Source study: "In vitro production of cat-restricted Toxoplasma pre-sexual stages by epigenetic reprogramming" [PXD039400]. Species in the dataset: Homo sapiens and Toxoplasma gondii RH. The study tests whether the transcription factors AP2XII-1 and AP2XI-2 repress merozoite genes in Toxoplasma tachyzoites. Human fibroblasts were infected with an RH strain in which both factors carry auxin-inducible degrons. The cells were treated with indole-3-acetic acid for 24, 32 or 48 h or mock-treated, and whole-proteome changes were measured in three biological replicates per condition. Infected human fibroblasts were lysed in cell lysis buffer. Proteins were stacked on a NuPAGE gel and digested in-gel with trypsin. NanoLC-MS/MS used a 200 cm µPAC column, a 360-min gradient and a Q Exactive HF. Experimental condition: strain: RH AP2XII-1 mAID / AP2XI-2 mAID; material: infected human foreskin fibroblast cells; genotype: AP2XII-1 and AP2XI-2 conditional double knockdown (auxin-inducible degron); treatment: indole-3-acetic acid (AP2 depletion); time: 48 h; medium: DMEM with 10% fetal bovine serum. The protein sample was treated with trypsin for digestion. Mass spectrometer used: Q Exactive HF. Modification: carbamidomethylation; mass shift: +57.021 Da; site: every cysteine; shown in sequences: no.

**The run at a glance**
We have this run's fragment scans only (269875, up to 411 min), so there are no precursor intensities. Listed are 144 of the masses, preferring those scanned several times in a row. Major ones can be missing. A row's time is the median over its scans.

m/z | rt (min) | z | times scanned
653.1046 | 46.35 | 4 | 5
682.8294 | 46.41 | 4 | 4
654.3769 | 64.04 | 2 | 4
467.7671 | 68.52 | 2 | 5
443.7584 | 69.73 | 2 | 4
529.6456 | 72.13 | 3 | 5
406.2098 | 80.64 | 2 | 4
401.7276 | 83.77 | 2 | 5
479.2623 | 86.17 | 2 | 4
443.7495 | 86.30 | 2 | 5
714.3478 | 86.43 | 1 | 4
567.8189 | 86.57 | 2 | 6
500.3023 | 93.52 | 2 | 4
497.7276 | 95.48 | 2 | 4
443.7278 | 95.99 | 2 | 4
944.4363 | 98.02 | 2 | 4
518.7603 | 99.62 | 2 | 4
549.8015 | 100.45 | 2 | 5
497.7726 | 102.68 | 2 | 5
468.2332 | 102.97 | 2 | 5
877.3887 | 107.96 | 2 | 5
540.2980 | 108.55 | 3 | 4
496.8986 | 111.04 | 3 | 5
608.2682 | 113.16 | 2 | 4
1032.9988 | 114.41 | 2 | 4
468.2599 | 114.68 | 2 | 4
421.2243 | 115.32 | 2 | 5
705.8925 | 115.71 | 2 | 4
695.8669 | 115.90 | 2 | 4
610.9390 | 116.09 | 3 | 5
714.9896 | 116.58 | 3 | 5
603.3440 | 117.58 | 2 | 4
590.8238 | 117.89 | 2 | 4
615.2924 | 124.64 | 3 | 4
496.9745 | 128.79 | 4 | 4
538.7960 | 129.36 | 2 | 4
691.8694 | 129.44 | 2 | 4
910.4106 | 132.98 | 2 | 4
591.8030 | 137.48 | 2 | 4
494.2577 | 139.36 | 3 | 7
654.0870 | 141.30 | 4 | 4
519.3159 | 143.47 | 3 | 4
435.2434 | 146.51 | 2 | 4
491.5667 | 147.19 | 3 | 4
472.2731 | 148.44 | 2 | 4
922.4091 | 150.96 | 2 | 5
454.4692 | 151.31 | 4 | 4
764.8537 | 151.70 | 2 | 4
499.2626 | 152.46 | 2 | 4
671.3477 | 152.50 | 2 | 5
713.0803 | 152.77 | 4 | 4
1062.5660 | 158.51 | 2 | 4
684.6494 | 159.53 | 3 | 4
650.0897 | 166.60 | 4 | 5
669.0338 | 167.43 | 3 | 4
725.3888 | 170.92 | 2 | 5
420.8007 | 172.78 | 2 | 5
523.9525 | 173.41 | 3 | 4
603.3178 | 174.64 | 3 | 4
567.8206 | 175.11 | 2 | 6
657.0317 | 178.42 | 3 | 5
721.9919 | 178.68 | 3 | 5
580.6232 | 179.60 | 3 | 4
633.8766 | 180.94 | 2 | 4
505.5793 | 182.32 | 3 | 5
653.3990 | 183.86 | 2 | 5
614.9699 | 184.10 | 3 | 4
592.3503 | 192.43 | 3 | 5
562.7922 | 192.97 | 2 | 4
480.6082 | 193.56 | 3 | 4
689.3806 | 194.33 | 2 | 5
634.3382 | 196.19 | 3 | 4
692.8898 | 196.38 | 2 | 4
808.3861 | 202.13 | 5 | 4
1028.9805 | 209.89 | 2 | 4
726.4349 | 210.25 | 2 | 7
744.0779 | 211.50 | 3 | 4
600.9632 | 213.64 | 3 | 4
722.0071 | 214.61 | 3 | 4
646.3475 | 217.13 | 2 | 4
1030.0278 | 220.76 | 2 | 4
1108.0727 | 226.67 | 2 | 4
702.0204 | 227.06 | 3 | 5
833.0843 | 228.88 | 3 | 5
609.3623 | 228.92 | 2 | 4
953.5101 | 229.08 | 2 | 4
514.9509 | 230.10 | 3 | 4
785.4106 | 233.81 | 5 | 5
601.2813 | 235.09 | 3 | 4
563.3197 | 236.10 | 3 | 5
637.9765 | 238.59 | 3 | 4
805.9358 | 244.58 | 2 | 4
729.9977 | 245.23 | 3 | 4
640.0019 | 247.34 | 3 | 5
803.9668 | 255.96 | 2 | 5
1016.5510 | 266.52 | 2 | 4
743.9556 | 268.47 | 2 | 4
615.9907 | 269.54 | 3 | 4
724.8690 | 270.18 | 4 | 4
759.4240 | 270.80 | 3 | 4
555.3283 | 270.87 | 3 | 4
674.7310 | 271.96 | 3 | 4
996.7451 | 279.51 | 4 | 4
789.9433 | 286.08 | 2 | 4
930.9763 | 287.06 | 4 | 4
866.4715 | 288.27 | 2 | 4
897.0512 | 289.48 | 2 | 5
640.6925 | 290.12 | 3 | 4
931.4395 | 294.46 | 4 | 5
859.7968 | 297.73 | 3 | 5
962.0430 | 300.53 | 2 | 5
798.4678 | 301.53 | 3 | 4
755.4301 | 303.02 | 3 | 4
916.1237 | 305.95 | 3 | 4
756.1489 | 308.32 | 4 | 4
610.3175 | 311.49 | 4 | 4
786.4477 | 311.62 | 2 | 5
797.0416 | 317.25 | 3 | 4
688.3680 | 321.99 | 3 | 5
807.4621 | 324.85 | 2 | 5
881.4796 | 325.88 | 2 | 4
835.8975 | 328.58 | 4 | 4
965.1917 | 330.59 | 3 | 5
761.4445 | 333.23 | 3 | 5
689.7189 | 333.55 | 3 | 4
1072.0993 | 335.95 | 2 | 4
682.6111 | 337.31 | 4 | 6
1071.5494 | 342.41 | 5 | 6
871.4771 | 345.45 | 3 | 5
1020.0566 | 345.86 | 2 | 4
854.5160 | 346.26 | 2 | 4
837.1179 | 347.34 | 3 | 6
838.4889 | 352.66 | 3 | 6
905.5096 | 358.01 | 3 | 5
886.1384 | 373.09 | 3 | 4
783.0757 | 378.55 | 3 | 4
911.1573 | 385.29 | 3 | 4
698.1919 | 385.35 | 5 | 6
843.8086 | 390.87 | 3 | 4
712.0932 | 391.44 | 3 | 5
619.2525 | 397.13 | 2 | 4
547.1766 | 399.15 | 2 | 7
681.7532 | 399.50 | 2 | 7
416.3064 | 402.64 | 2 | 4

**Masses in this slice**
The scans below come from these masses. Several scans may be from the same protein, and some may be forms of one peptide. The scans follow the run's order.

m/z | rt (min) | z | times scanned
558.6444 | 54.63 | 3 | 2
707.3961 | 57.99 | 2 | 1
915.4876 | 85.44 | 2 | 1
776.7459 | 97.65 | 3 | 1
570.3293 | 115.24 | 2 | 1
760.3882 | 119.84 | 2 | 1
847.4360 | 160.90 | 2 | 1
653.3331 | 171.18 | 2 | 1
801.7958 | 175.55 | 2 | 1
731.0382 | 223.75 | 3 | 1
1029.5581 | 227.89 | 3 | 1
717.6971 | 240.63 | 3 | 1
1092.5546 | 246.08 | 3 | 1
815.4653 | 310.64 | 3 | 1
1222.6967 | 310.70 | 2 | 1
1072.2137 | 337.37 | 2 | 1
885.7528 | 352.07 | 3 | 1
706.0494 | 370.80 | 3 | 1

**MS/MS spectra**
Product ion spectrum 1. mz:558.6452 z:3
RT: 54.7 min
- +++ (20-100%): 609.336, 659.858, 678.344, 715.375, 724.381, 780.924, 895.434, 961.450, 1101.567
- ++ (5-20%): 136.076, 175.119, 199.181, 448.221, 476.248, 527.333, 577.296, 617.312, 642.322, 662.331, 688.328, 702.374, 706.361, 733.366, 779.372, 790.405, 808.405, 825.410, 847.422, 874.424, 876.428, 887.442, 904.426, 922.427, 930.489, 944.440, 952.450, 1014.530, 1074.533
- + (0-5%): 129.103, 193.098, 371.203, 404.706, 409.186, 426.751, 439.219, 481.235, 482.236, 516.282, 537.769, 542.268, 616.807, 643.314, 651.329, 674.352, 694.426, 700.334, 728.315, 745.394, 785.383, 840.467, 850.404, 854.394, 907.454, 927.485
Marked peaks:
m/z 724.381: y14^2
m/z 659.858: y13^2
m/z 780.924: y15^2
m/z 715.375: y14-H2O^2
m/z 609.336: y12^2
m/z 1101.567: y11-NH3
m/z 1014.530: y10-NH3
m/z 527.333: y5
m/z 175.119: y1
m/z 199.181: a2
m/z 516.282: y10^2
m/z 840.467: y8-NH3
Candidates:
1. LLETVSSSSSRPGVVR (confidence 99%)
Source protein: Oxidoreductase, short chain dehydrogenase/reductase family protein (BN1205_023850, B6KJP0, Toxoplasma gondii)

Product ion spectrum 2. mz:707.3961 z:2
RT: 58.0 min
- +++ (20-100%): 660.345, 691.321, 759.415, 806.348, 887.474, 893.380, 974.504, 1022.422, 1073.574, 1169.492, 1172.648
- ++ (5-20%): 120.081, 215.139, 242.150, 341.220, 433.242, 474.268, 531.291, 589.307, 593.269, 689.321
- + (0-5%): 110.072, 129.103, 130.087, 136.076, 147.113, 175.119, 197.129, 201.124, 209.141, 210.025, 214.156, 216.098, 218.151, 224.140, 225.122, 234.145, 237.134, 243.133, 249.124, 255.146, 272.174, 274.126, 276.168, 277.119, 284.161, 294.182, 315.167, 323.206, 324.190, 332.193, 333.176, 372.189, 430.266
Marked peaks:
m/z 974.504: y9
m/z 1073.574: y10
m/z 1172.648: y11
m/z 660.345: y6
m/z 759.415: y7
m/z 887.474: y8
m/z 589.307: y5
m/z 341.220: b3
m/z 242.150: b2
m/z 175.119: y1
m/z 214.156: a2
m/z 323.206: b3-H2O
m/z 324.190: b3-NH3
m/z 315.167: internal VSQ
m/z 224.140: b2-H2O
m/z 276.168: y2
m/z 225.122: b2-NH3
m/z 216.098: internal SQ
Candidates:
1. QLVVSQVANAQTR (confidence 99%)
Source protein: Uncharacterized protein (TGRH88_056020, A0A7J6JZ91, Toxoplasma gondii)
Further peaks fit a co-eluting peptide: ELFESDCGPTTR, charge 2, m/z 706.31; its peaks: b2 243.133, y4 474.268, y5 531.291, y6 691.321, y7 806.348, y8 893.380, y9 1022.422, y10 1169.492

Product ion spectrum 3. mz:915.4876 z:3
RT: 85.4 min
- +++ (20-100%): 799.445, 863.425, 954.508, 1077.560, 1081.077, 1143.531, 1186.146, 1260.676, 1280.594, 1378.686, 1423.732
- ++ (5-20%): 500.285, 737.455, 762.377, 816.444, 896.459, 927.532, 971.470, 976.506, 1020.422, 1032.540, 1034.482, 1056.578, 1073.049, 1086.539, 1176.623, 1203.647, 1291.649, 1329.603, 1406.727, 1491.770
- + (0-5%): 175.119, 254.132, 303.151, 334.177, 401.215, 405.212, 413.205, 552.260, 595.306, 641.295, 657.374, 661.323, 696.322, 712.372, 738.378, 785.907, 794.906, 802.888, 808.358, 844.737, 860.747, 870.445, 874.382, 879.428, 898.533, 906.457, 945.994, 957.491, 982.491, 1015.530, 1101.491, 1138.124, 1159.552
Marked peaks:
m/z 1081.077: y22^2
m/z 954.508: y19^2
m/z 1186.146: y24^2
m/z 1056.578: b23^2
m/z 1032.540: y21^2
m/z 945.994: y19-NH3^2
m/z 175.119: y1
m/z 738.378: b8
Candidates:
1. TNSAPLPGVPSAGLSPGQRPVGATQQTR (confidence 90%)
Source protein: Uncharacterized protein (TGRH88_056020, A0A7J6JZ91, Toxoplasma gondii)
Further peaks fit a co-eluting peptide: GIYAYGFEKPSAIQQR, charge 2, m/z 914.47; its peaks: b3 334.177, b4 405.212, y7 799.445, y8 927.532, y10 1203.647, y11 1260.676, y12 1423.732

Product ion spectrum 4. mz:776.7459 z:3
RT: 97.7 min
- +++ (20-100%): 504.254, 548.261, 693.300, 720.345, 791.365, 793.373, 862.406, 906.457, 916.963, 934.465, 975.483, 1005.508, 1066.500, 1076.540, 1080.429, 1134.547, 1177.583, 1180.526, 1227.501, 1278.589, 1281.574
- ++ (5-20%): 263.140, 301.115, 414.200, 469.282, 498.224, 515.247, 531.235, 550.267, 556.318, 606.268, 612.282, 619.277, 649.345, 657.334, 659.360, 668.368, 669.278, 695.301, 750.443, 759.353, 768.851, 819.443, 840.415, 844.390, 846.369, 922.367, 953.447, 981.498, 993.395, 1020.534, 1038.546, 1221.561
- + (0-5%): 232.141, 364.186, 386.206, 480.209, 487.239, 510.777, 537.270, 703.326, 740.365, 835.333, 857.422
Marked peaks:
m/z 862.406: y10
m/z 791.365: y9
m/z 1177.583: y13
m/z 504.254: y6
m/z 975.483: y11
m/z 1076.540: y12
m/z 1020.534: b11-H2O
m/z 1038.546: b11
m/z 844.390: y10-H2O
m/z 619.277: y7
m/z 469.282: b5
m/z 301.115: internal DGGA
m/z 668.368: b14-H2O^2
m/z 750.443: b8
m/z 510.777: b11-H2O^2
m/z 386.206: internal LANS
Candidates:
1. KPTAAPLANSSLTTLAATDGGAGSR (confidence 90%)
Source protein: Uncharacterized protein (TGRH88_056020, A0A7J6JZ91, Toxoplasma gondii)
Further peaks fit a co-eluting peptide: AGFGSEADVAVSNAMK, charge 2, m/z 777.37; its peaks: y5 550.267, y8 819.443, y9 934.465, y10 1005.508, y11 1134.547

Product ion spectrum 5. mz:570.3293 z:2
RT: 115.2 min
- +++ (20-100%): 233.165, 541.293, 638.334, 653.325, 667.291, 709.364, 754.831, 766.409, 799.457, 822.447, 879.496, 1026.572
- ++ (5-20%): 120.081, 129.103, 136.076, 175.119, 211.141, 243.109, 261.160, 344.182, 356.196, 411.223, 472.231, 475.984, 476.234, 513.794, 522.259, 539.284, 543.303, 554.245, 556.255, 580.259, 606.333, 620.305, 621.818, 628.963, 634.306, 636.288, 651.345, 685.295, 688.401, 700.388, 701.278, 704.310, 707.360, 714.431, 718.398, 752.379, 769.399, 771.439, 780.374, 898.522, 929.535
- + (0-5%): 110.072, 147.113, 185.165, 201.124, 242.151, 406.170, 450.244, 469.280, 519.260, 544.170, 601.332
Marked peaks:
m/z 879.496: y7
m/z 766.409: y6
m/z 653.325: y5
m/z 1026.572: y8
m/z 233.165: a2
m/z 120.081: imm F
m/z 261.160: b2
m/z 411.223: y3
m/z 513.794: y8^2
m/z 136.076: imm Y
m/z 356.196: internal INQ
m/z 539.284: y4
m/z 243.109: internal NQ
m/z 522.259: y4-NH3
m/z 129.103: y1-H2O
m/z 147.113: y1
m/z 469.280: internal IINQ
m/z 519.260: internal INQY
m/z 406.170: internal NQY
Candidates:
1. LFIINQYTK (confidence 99%)
Source protein: EF hand domain-containing protein (TGVEG_280480, A0A125YVX3, Toxoplasma gondii)

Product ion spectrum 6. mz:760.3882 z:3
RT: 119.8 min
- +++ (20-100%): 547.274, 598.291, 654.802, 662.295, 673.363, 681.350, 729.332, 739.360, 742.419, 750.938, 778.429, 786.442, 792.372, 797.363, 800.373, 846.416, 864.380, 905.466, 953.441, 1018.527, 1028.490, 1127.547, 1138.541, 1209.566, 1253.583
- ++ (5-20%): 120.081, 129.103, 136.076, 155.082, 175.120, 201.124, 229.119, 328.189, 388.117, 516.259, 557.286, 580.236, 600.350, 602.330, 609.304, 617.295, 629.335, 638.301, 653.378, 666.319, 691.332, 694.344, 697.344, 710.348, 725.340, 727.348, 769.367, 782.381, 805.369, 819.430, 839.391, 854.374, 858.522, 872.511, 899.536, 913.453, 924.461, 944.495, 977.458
Marked peaks:
m/z 797.363: b8
m/z 673.363: y6
m/z 786.442: y7
m/z 899.536: y8
m/z 175.120: y1
m/z 769.367: a8
m/z 666.319: b7
m/z 609.304: b6
m/z 602.330: y5
Candidates:
1. TPNPAQGMPQ(+0.98)ASAGALLATPTQR (confidence 50%)
2. TPNPAQGMPQASAGALLATPTQR picked at isotope +1 (confidence 40%)
The extra dalton could be deamidation or an isotope peak.
Source protein: Uncharacterized protein (TGRH88_056020, A0A7J6JZ91, Toxoplasma gondii)

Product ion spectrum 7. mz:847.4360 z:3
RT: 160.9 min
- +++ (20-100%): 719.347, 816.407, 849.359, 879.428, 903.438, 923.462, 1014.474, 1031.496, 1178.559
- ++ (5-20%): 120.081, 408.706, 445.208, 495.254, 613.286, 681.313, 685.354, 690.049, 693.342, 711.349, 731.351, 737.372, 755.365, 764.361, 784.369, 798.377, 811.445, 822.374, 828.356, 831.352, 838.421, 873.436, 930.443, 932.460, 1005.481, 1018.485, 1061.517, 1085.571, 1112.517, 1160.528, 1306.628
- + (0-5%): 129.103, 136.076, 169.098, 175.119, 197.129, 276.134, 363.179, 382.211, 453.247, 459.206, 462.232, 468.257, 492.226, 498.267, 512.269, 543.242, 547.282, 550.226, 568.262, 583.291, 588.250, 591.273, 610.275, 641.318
Marked peaks:
m/z 816.407: y8
m/z 903.438: y9
m/z 1178.559: y11
m/z 1031.496: y10
m/z 1014.474: y10-NH3
m/z 719.347: y7
m/z 1306.628: y13
m/z 737.372: y15-NH3^2
m/z 120.081: imm F
m/z 408.706: y8^2
m/z 453.247: internal PAGGVA
m/z 175.119: y1
m/z 363.179: y3
m/z 382.211: internal PAGGV
m/z 492.226: y4
m/z 169.098: internal PA
m/z 276.134: internal FQ
m/z 197.129: internal VP
Candidates:
1. VVPAGGVASQSPALGAFQSPGGIEGMR (confidence 90%)
Source protein: Uncharacterized protein (TGRH88_056020, A0A7J6JZ91, Toxoplasma gondii)

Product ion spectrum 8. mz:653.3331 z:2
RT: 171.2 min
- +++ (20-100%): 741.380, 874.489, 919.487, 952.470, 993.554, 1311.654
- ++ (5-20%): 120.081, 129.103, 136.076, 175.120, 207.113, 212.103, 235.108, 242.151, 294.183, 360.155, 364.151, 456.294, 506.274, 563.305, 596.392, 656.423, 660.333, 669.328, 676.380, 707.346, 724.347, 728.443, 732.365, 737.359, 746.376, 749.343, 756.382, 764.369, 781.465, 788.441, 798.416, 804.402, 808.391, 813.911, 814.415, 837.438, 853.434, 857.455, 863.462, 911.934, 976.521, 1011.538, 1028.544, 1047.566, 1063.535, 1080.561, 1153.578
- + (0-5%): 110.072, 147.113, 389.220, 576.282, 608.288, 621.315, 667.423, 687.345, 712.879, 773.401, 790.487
Marked peaks: no ion series assigned
Candidates: none found

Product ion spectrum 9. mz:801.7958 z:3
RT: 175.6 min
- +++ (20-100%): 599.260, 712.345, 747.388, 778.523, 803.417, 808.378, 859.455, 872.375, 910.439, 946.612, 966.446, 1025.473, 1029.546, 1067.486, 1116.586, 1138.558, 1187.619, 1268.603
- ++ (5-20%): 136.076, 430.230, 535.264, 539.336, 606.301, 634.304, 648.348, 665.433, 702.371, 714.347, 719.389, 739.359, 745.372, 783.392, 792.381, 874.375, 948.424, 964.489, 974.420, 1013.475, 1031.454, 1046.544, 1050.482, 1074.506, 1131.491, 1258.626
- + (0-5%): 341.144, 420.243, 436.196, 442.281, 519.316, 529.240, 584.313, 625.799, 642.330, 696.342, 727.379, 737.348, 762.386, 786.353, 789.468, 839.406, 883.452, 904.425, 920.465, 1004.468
Marked peaks:
m/z 859.455: y8
m/z 946.612: b10
m/z 1116.586: y11
m/z 778.523: b8
m/z 1029.546: y10
m/z 1187.619: y12
m/z 430.230: y8^2
m/z 665.433: b7
m/z 745.372: y7-NH3
m/z 762.386: y7
m/z 420.243: y4
m/z 519.316: y5
m/z 341.144: internal PQD
Candidates:
1. KPLVGGLLPAPTAASGLPQDVSSVK picked at isotope +1 (confidence 90%)
Source protein: Uncharacterized protein (TGRH88_056020, A0A7J6JZ91, Toxoplasma gondii)

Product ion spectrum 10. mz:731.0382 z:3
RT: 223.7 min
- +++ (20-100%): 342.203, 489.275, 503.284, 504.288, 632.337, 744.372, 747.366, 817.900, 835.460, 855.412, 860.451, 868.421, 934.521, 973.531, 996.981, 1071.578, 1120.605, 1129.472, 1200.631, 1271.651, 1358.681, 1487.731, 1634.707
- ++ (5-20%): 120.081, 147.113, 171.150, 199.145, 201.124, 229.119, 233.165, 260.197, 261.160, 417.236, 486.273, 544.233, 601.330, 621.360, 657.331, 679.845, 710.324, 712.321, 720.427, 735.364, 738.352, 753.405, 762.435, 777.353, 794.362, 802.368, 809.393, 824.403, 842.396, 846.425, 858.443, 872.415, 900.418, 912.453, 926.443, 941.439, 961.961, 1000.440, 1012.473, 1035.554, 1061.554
Marked peaks:
m/z 1358.681: y12
m/z 1071.578: y9
m/z 1271.651: y11
m/z 1487.731: y13
m/z 996.981: y18^2
m/z 835.460: y7
m/z 1200.631: y10
m/z 868.421: y15^2
m/z 934.521: y8
m/z 817.900: y14^2
m/z 744.372: y13^2
m/z 171.150: a2
m/z 679.845: y12^2
m/z 199.145: b2
m/z 809.393: y14-NH3^2
m/z 120.081: imm F
m/z 720.427: y6
m/z 735.364: y13-H2O^2
m/z 621.360: y5
m/z 260.197: y2
m/z 147.113: y1
Candidates:
1. VVAADTFESAEHVDVFDVIK (confidence 99%)
Source protein: Oxidoreductase, short chain dehydrogenase/reductase family protein (BN1205_023850, B6KJP0, Toxoplasma gondii)
Further peaks fit a co-eluting peptide: DIIFLLDGSANVGK, charge 2, m/z 731.40; its peaks: b2 229.119, b3 342.203, y7 632.337, y8 747.366, y9 860.451, y10 973.531

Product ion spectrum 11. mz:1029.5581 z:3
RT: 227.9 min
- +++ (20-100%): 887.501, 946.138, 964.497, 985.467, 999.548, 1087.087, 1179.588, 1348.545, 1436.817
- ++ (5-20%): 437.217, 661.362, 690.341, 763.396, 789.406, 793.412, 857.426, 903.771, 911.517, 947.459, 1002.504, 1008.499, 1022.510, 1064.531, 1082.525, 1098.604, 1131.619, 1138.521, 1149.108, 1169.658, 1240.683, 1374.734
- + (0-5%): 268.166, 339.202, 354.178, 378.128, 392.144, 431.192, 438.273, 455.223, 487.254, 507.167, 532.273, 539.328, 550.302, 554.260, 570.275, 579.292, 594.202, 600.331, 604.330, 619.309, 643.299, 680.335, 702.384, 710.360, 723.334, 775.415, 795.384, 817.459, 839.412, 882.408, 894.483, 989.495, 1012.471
Marked peaks:
m/z 999.548: y10
m/z 1436.817: y15
m/z 1179.588: b12
m/z 1169.658: y12
m/z 1082.525: b11
m/z 857.426: b8
m/z 1064.531: b11-H2O
m/z 1098.604: y11
m/z 1240.683: y13
m/z 789.406: y8
m/z 690.341: y7
m/z 619.309: y6
m/z 339.202: internal PVAA
m/z 839.412: b8-H2O
m/z 710.360: b7-H2O
m/z 532.273: y5
m/z 570.275: internal PLETE
m/z 438.273: internal PVAAV
m/z 817.459: y17-NH3^2
m/z 354.178: internal PGAQ
m/z 455.223: internal PGAQT
m/z 268.166: internal PVA
Candidates:
1. SLSPLETEPGAPGAQTLPVAAVPLVASAQGEK picked at isotope +1 (confidence 90%)
Source protein: Uncharacterized protein (TGRH88_056020, A0A7J6JZ91, Toxoplasma gondii)

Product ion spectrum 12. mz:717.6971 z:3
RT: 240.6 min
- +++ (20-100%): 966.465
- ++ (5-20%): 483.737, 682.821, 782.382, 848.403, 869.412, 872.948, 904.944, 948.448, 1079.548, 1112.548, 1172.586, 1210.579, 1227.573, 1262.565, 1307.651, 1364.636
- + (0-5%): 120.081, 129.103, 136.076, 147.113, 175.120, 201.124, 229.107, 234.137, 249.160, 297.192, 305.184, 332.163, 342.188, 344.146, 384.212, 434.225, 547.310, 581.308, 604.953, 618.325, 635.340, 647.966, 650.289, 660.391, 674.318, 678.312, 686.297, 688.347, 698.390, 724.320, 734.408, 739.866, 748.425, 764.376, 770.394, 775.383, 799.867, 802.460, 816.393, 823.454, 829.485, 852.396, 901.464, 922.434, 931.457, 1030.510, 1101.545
Marked peaks:
m/z 1227.573: y11
m/z 1364.636: y12
m/z 848.403: y15^2
m/z 1112.548: y10
m/z 904.944: y16^2
m/z 682.821: y12^2
m/z 872.948: y16-CH4SO^2
m/z 547.310: y5
m/z 823.454: y7
m/z 305.184: y3
m/z 201.124: y2-NH3
m/z 136.076: imm Y
m/z 660.391: y6
m/z 129.103: y1-H2O
m/z 434.225: y4
m/z 147.113: y1
m/z 332.163: internal IM(+15.99)A
Candidates:
1. AGTLIM(+15.99)ALHDSSDYLLESAK (confidence 99%)
Source protein: Ceramide synthase 2 (CERS2, Q96G23, Homo sapiens)

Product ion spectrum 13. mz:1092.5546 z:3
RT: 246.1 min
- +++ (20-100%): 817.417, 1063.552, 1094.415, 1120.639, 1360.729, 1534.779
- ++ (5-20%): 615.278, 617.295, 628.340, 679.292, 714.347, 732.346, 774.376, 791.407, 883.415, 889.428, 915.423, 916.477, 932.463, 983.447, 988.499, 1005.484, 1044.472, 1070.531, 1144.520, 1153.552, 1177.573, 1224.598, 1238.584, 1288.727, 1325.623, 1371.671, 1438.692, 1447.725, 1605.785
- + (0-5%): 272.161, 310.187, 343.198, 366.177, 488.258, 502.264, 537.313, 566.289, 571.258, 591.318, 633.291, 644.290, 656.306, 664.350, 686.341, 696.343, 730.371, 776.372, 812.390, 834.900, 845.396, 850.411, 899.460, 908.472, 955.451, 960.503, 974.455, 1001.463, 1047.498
Marked peaks:
m/z 1360.729: y12
m/z 1534.779: y14
m/z 1063.552: y9
m/z 817.417: y7
m/z 916.477: y8
m/z 617.295: y5
m/z 899.460: y8-NH3
m/z 730.371: y6
m/z 272.161: b3
m/z 908.472: b11-H2O
m/z 488.258: y4
m/z 343.198: b4
Candidates:
1. SALAPSAVAGTVEADSATAASSPSLFVSLEQGQR (confidence 90%)
Source protein: Uncharacterized protein (TGRH88_056020, A0A7J6JZ91, Toxoplasma gondii)

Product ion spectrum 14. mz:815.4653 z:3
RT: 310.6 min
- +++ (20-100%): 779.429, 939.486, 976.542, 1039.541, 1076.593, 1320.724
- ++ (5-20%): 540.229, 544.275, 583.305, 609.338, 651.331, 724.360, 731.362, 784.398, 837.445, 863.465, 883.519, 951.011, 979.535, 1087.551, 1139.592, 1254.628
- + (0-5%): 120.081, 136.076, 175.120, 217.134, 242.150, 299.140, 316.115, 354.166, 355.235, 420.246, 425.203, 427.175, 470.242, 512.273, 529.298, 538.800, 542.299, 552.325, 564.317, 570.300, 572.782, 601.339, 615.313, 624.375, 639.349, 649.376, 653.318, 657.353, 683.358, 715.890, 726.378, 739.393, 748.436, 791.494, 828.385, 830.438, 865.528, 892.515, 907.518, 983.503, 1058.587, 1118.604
Marked peaks:
m/z 1076.593: y10
m/z 1320.724: y12
m/z 779.429: y7
m/z 979.535: y9
m/z 583.305: y5
m/z 883.519: b9
m/z 470.242: internal QPFP
m/z 538.800: y10^2
m/z 639.349: internal PFPSLP
m/z 1058.587: y10-H2O
m/z 892.515: y8
m/z 355.235: b3
m/z 624.375: b6-H2O
m/z 715.890: y13-H2O^2
m/z 865.528: b9-H2O
m/z 120.081: imm F
m/z 242.150: internal LQ
m/z 136.076: imm Y
m/z 542.299: internal PFPSL
m/z 420.246: y4
Candidates:
1. ILQISSLAGLQPFPSLPVYSSVK (confidence 90%)
Source protein: Oxidoreductase, short chain dehydrogenase/reductase family protein (BN1205_023850, B6KJP0, Toxoplasma gondii)

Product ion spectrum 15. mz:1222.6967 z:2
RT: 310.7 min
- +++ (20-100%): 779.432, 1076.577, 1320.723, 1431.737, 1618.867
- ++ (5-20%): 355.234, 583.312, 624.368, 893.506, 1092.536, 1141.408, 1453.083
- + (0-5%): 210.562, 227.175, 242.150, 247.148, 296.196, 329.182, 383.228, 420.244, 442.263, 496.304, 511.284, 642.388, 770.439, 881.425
Same neutral mass as scan 14, at another charge and at about the same time. Shared peaks include scan 14's b3, y4, y5, y7 and y12.
Marked peaks:
m/z 1320.723: y12
m/z 779.432: y7
m/z 1431.737: y13-NH3
m/z 1618.867: y15
m/z 583.312: y5
m/z 355.234: b3
m/z 893.506: y17-NH3^2
m/z 624.368: b6-H2O
m/z 642.388: b6
m/z 442.263: internal LQIS
m/z 420.244: y4
m/z 242.150: internal LQ
m/z 329.182: internal QIS
m/z 227.175: b2
Candidates:
1. ILQISSLAGLQPFPSLPVYSSVK (confidence 90%)
Source protein: Oxidoreductase, short chain dehydrogenase/reductase family protein (BN1205_023850, B6KJP0, Toxoplasma gondii)

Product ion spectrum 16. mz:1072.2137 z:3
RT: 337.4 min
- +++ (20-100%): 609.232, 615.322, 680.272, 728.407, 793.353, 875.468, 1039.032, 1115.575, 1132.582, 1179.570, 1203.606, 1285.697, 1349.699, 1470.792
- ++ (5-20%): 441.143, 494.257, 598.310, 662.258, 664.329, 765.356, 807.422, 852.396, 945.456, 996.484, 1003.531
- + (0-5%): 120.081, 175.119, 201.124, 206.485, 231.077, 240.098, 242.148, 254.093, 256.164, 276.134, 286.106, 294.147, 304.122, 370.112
Marked peaks:
m/z 1203.606: y10
m/z 615.322: y5
m/z 1132.582: y9
m/z 728.407: y6
m/z 875.468: y7
m/z 1003.531: y8
m/z 175.119: y1
m/z 286.106: b3-H2O
m/z 120.081: imm F
Candidates:
1. TDSLSSVSPEHLQLFQQLAEQFLPSQQR picked at isotope +1 (confidence 85%)
Source protein: AP2 domain transcription factor AP2VIIa-4 (BN1205_045690, V4ZCZ6, Toxoplasma gondii)

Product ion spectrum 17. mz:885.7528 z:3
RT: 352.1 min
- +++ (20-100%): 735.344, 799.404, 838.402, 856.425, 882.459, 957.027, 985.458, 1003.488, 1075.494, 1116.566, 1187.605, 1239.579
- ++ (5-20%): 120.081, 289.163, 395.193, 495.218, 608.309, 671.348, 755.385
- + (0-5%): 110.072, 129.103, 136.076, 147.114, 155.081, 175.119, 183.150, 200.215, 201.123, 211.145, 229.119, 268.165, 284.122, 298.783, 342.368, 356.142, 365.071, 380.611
Marked peaks:
m/z 1003.488: b8
m/z 1116.566: b9
m/z 735.344: y6
m/z 1187.605: b10
m/z 838.402: b7-H2O
m/z 856.425: b7
m/z 799.404: y7-CH4SO
m/z 671.348: y6-CH4SO
m/z 755.385: b6
m/z 495.218: b4
m/z 608.309: b5
m/z 289.163: y2
m/z 120.081: imm F
m/z 201.123: internal DI-CO
m/z 229.119: internal DI
m/z 175.119: y1
m/z 110.072: imm H
Candidates:
1. ELHDIFTFLATEVEM(+15.99)QGEM(+15.99)INR (confidence 90%)
Source protein: Syntaxin-4 (STX4, Q12846, Homo sapiens)

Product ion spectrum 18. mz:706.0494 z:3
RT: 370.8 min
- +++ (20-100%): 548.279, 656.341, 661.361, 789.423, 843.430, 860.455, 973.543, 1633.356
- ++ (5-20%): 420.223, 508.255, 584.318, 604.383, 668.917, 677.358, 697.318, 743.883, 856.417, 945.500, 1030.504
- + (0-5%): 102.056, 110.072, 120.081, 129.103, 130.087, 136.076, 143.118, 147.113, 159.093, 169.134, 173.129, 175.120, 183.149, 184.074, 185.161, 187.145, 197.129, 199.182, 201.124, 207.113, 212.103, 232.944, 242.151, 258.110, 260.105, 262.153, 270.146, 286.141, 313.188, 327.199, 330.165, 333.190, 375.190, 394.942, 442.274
Marked peaks:
m/z 860.455: y8
m/z 973.543: y9
m/z 789.423: y7
m/z 661.361: y6
m/z 843.430: y8-NH3
m/z 548.279: y5
m/z 1030.504: b11
m/z 420.223: y4
m/z 175.120: y1
m/z 270.146: b3-H2O
m/z 375.190: b4
m/z 201.124: internal SL
m/z 333.190: y3
m/z 313.188: internal LAQ
m/z 262.153: y2
m/z 258.110: internal AAD
m/z 286.141: internal SPT
m/z 242.151: internal QL
m/z 173.129: internal SL-CO
Candidates:
1. SSLSPTSLAADILAQLQSASR (confidence 99%)
Source protein: AP2 domain transcription factor AP2VIIa-4 (BN1205_045690, V4ZCZ6, Toxoplasma gondii)

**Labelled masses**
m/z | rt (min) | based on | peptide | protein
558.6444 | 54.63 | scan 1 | LLETVSSSSSRPGVVR | Oxidoreductase, short chain dehydrogenase/reductase family protein (B6KJP0)
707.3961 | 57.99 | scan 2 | QLVVSQVANAQTR | Uncharacterized protein (A0A7J6JZ91)
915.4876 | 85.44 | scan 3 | TNSAPLPGVPSAGLSPGQRPVGATQQTR | Uncharacterized protein (A0A7J6JZ91)
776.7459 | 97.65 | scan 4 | KPTAAPLANSSLTTLAATDGGAGSR | Uncharacterized protein (A0A7J6JZ91)
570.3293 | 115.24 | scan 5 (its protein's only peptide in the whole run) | LFIINQYTK | EF hand domain-containing protein (A0A125YVX3) (rests on one peptide)
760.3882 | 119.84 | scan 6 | TPNPAQGMPQ(+0.98)ASAGALLATPTQR (uncertain) | Uncharacterized protein (A0A7J6JZ91)
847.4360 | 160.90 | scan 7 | VVPAGGVASQSPALGAFQSPGGIEGMR | Uncharacterized protein (A0A7J6JZ91)
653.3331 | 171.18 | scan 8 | unknown | -
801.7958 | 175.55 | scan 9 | KPLVGGLLPAPTAASGLPQDVSSVK picked at isotope +1 | Uncharacterized protein (A0A7J6JZ91)
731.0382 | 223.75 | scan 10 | VVAADTFESAEHVDVFDVIK | Oxidoreductase, short chain dehydrogenase/reductase family protein (B6KJP0)
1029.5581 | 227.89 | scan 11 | SLSPLETEPGAPGAQTLPVAAVPLVASAQGEK picked at isotope +1 | Uncharacterized protein (A0A7J6JZ91)
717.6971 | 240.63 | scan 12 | AGTLIM(+15.99)ALHDSSDYLLESAK | CERS2
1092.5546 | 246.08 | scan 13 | SALAPSAVAGTVEADSATAASSPSLFVSLEQGQR | Uncharacterized protein (A0A7J6JZ91)
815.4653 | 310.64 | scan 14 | ILQISSLAGLQPFPSLPVYSSVK | Oxidoreductase, short chain dehydrogenase/reductase family protein (B6KJP0)
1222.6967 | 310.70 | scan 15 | ILQISSLAGLQPFPSLPVYSSVK | Oxidoreductase, short chain dehydrogenase/reductase family protein (B6KJP0)
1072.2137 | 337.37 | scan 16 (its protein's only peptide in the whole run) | TDSLSSVSPEHLQLFQQLAEQFLPSQQR picked at isotope +1 | AP2 domain transcription factor AP2VIIa-4 (V4ZCZ6) (rests on one peptide)
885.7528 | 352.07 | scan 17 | ELHDIFTFLATEVEM(+15.99)QGEM(+15.99)INR | STX4
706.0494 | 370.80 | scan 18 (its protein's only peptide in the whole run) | SSLSPTSLAADILAQLQSASR | AP2 domain transcription factor AP2VIIa-4 (V4ZCZ6) (rests on one peptide)

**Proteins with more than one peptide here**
- Scans 1, 10, 14 and 15: 3 peptides of Oxidoreductase, short chain dehydrogenase/reductase family protein (BN1205_023850, B6KJP0, Toxoplasma gondii). These scans cover residues 170-208 and 282-301 of its 303 residues.
- Scans 2, 3, 4, 6, 7, 9, 11 and 13: 8 peptides of Uncharacterized protein (TGRH88_056020, A0A7J6JZ91, Toxoplasma gondii). These scans cover residues 275-299, 332-344, 505-529, 574-605, 625-658, 777-826 and 911-938 of its 1327 residues.
- Scans 16 and 18: 2 peptides of AP2 domain transcription factor AP2VIIa-4 (BN1205_045690, V4ZCZ6, Toxoplasma gondii). These scans cover residues 2534-2554 and 2789-2816 of its 3431 residues.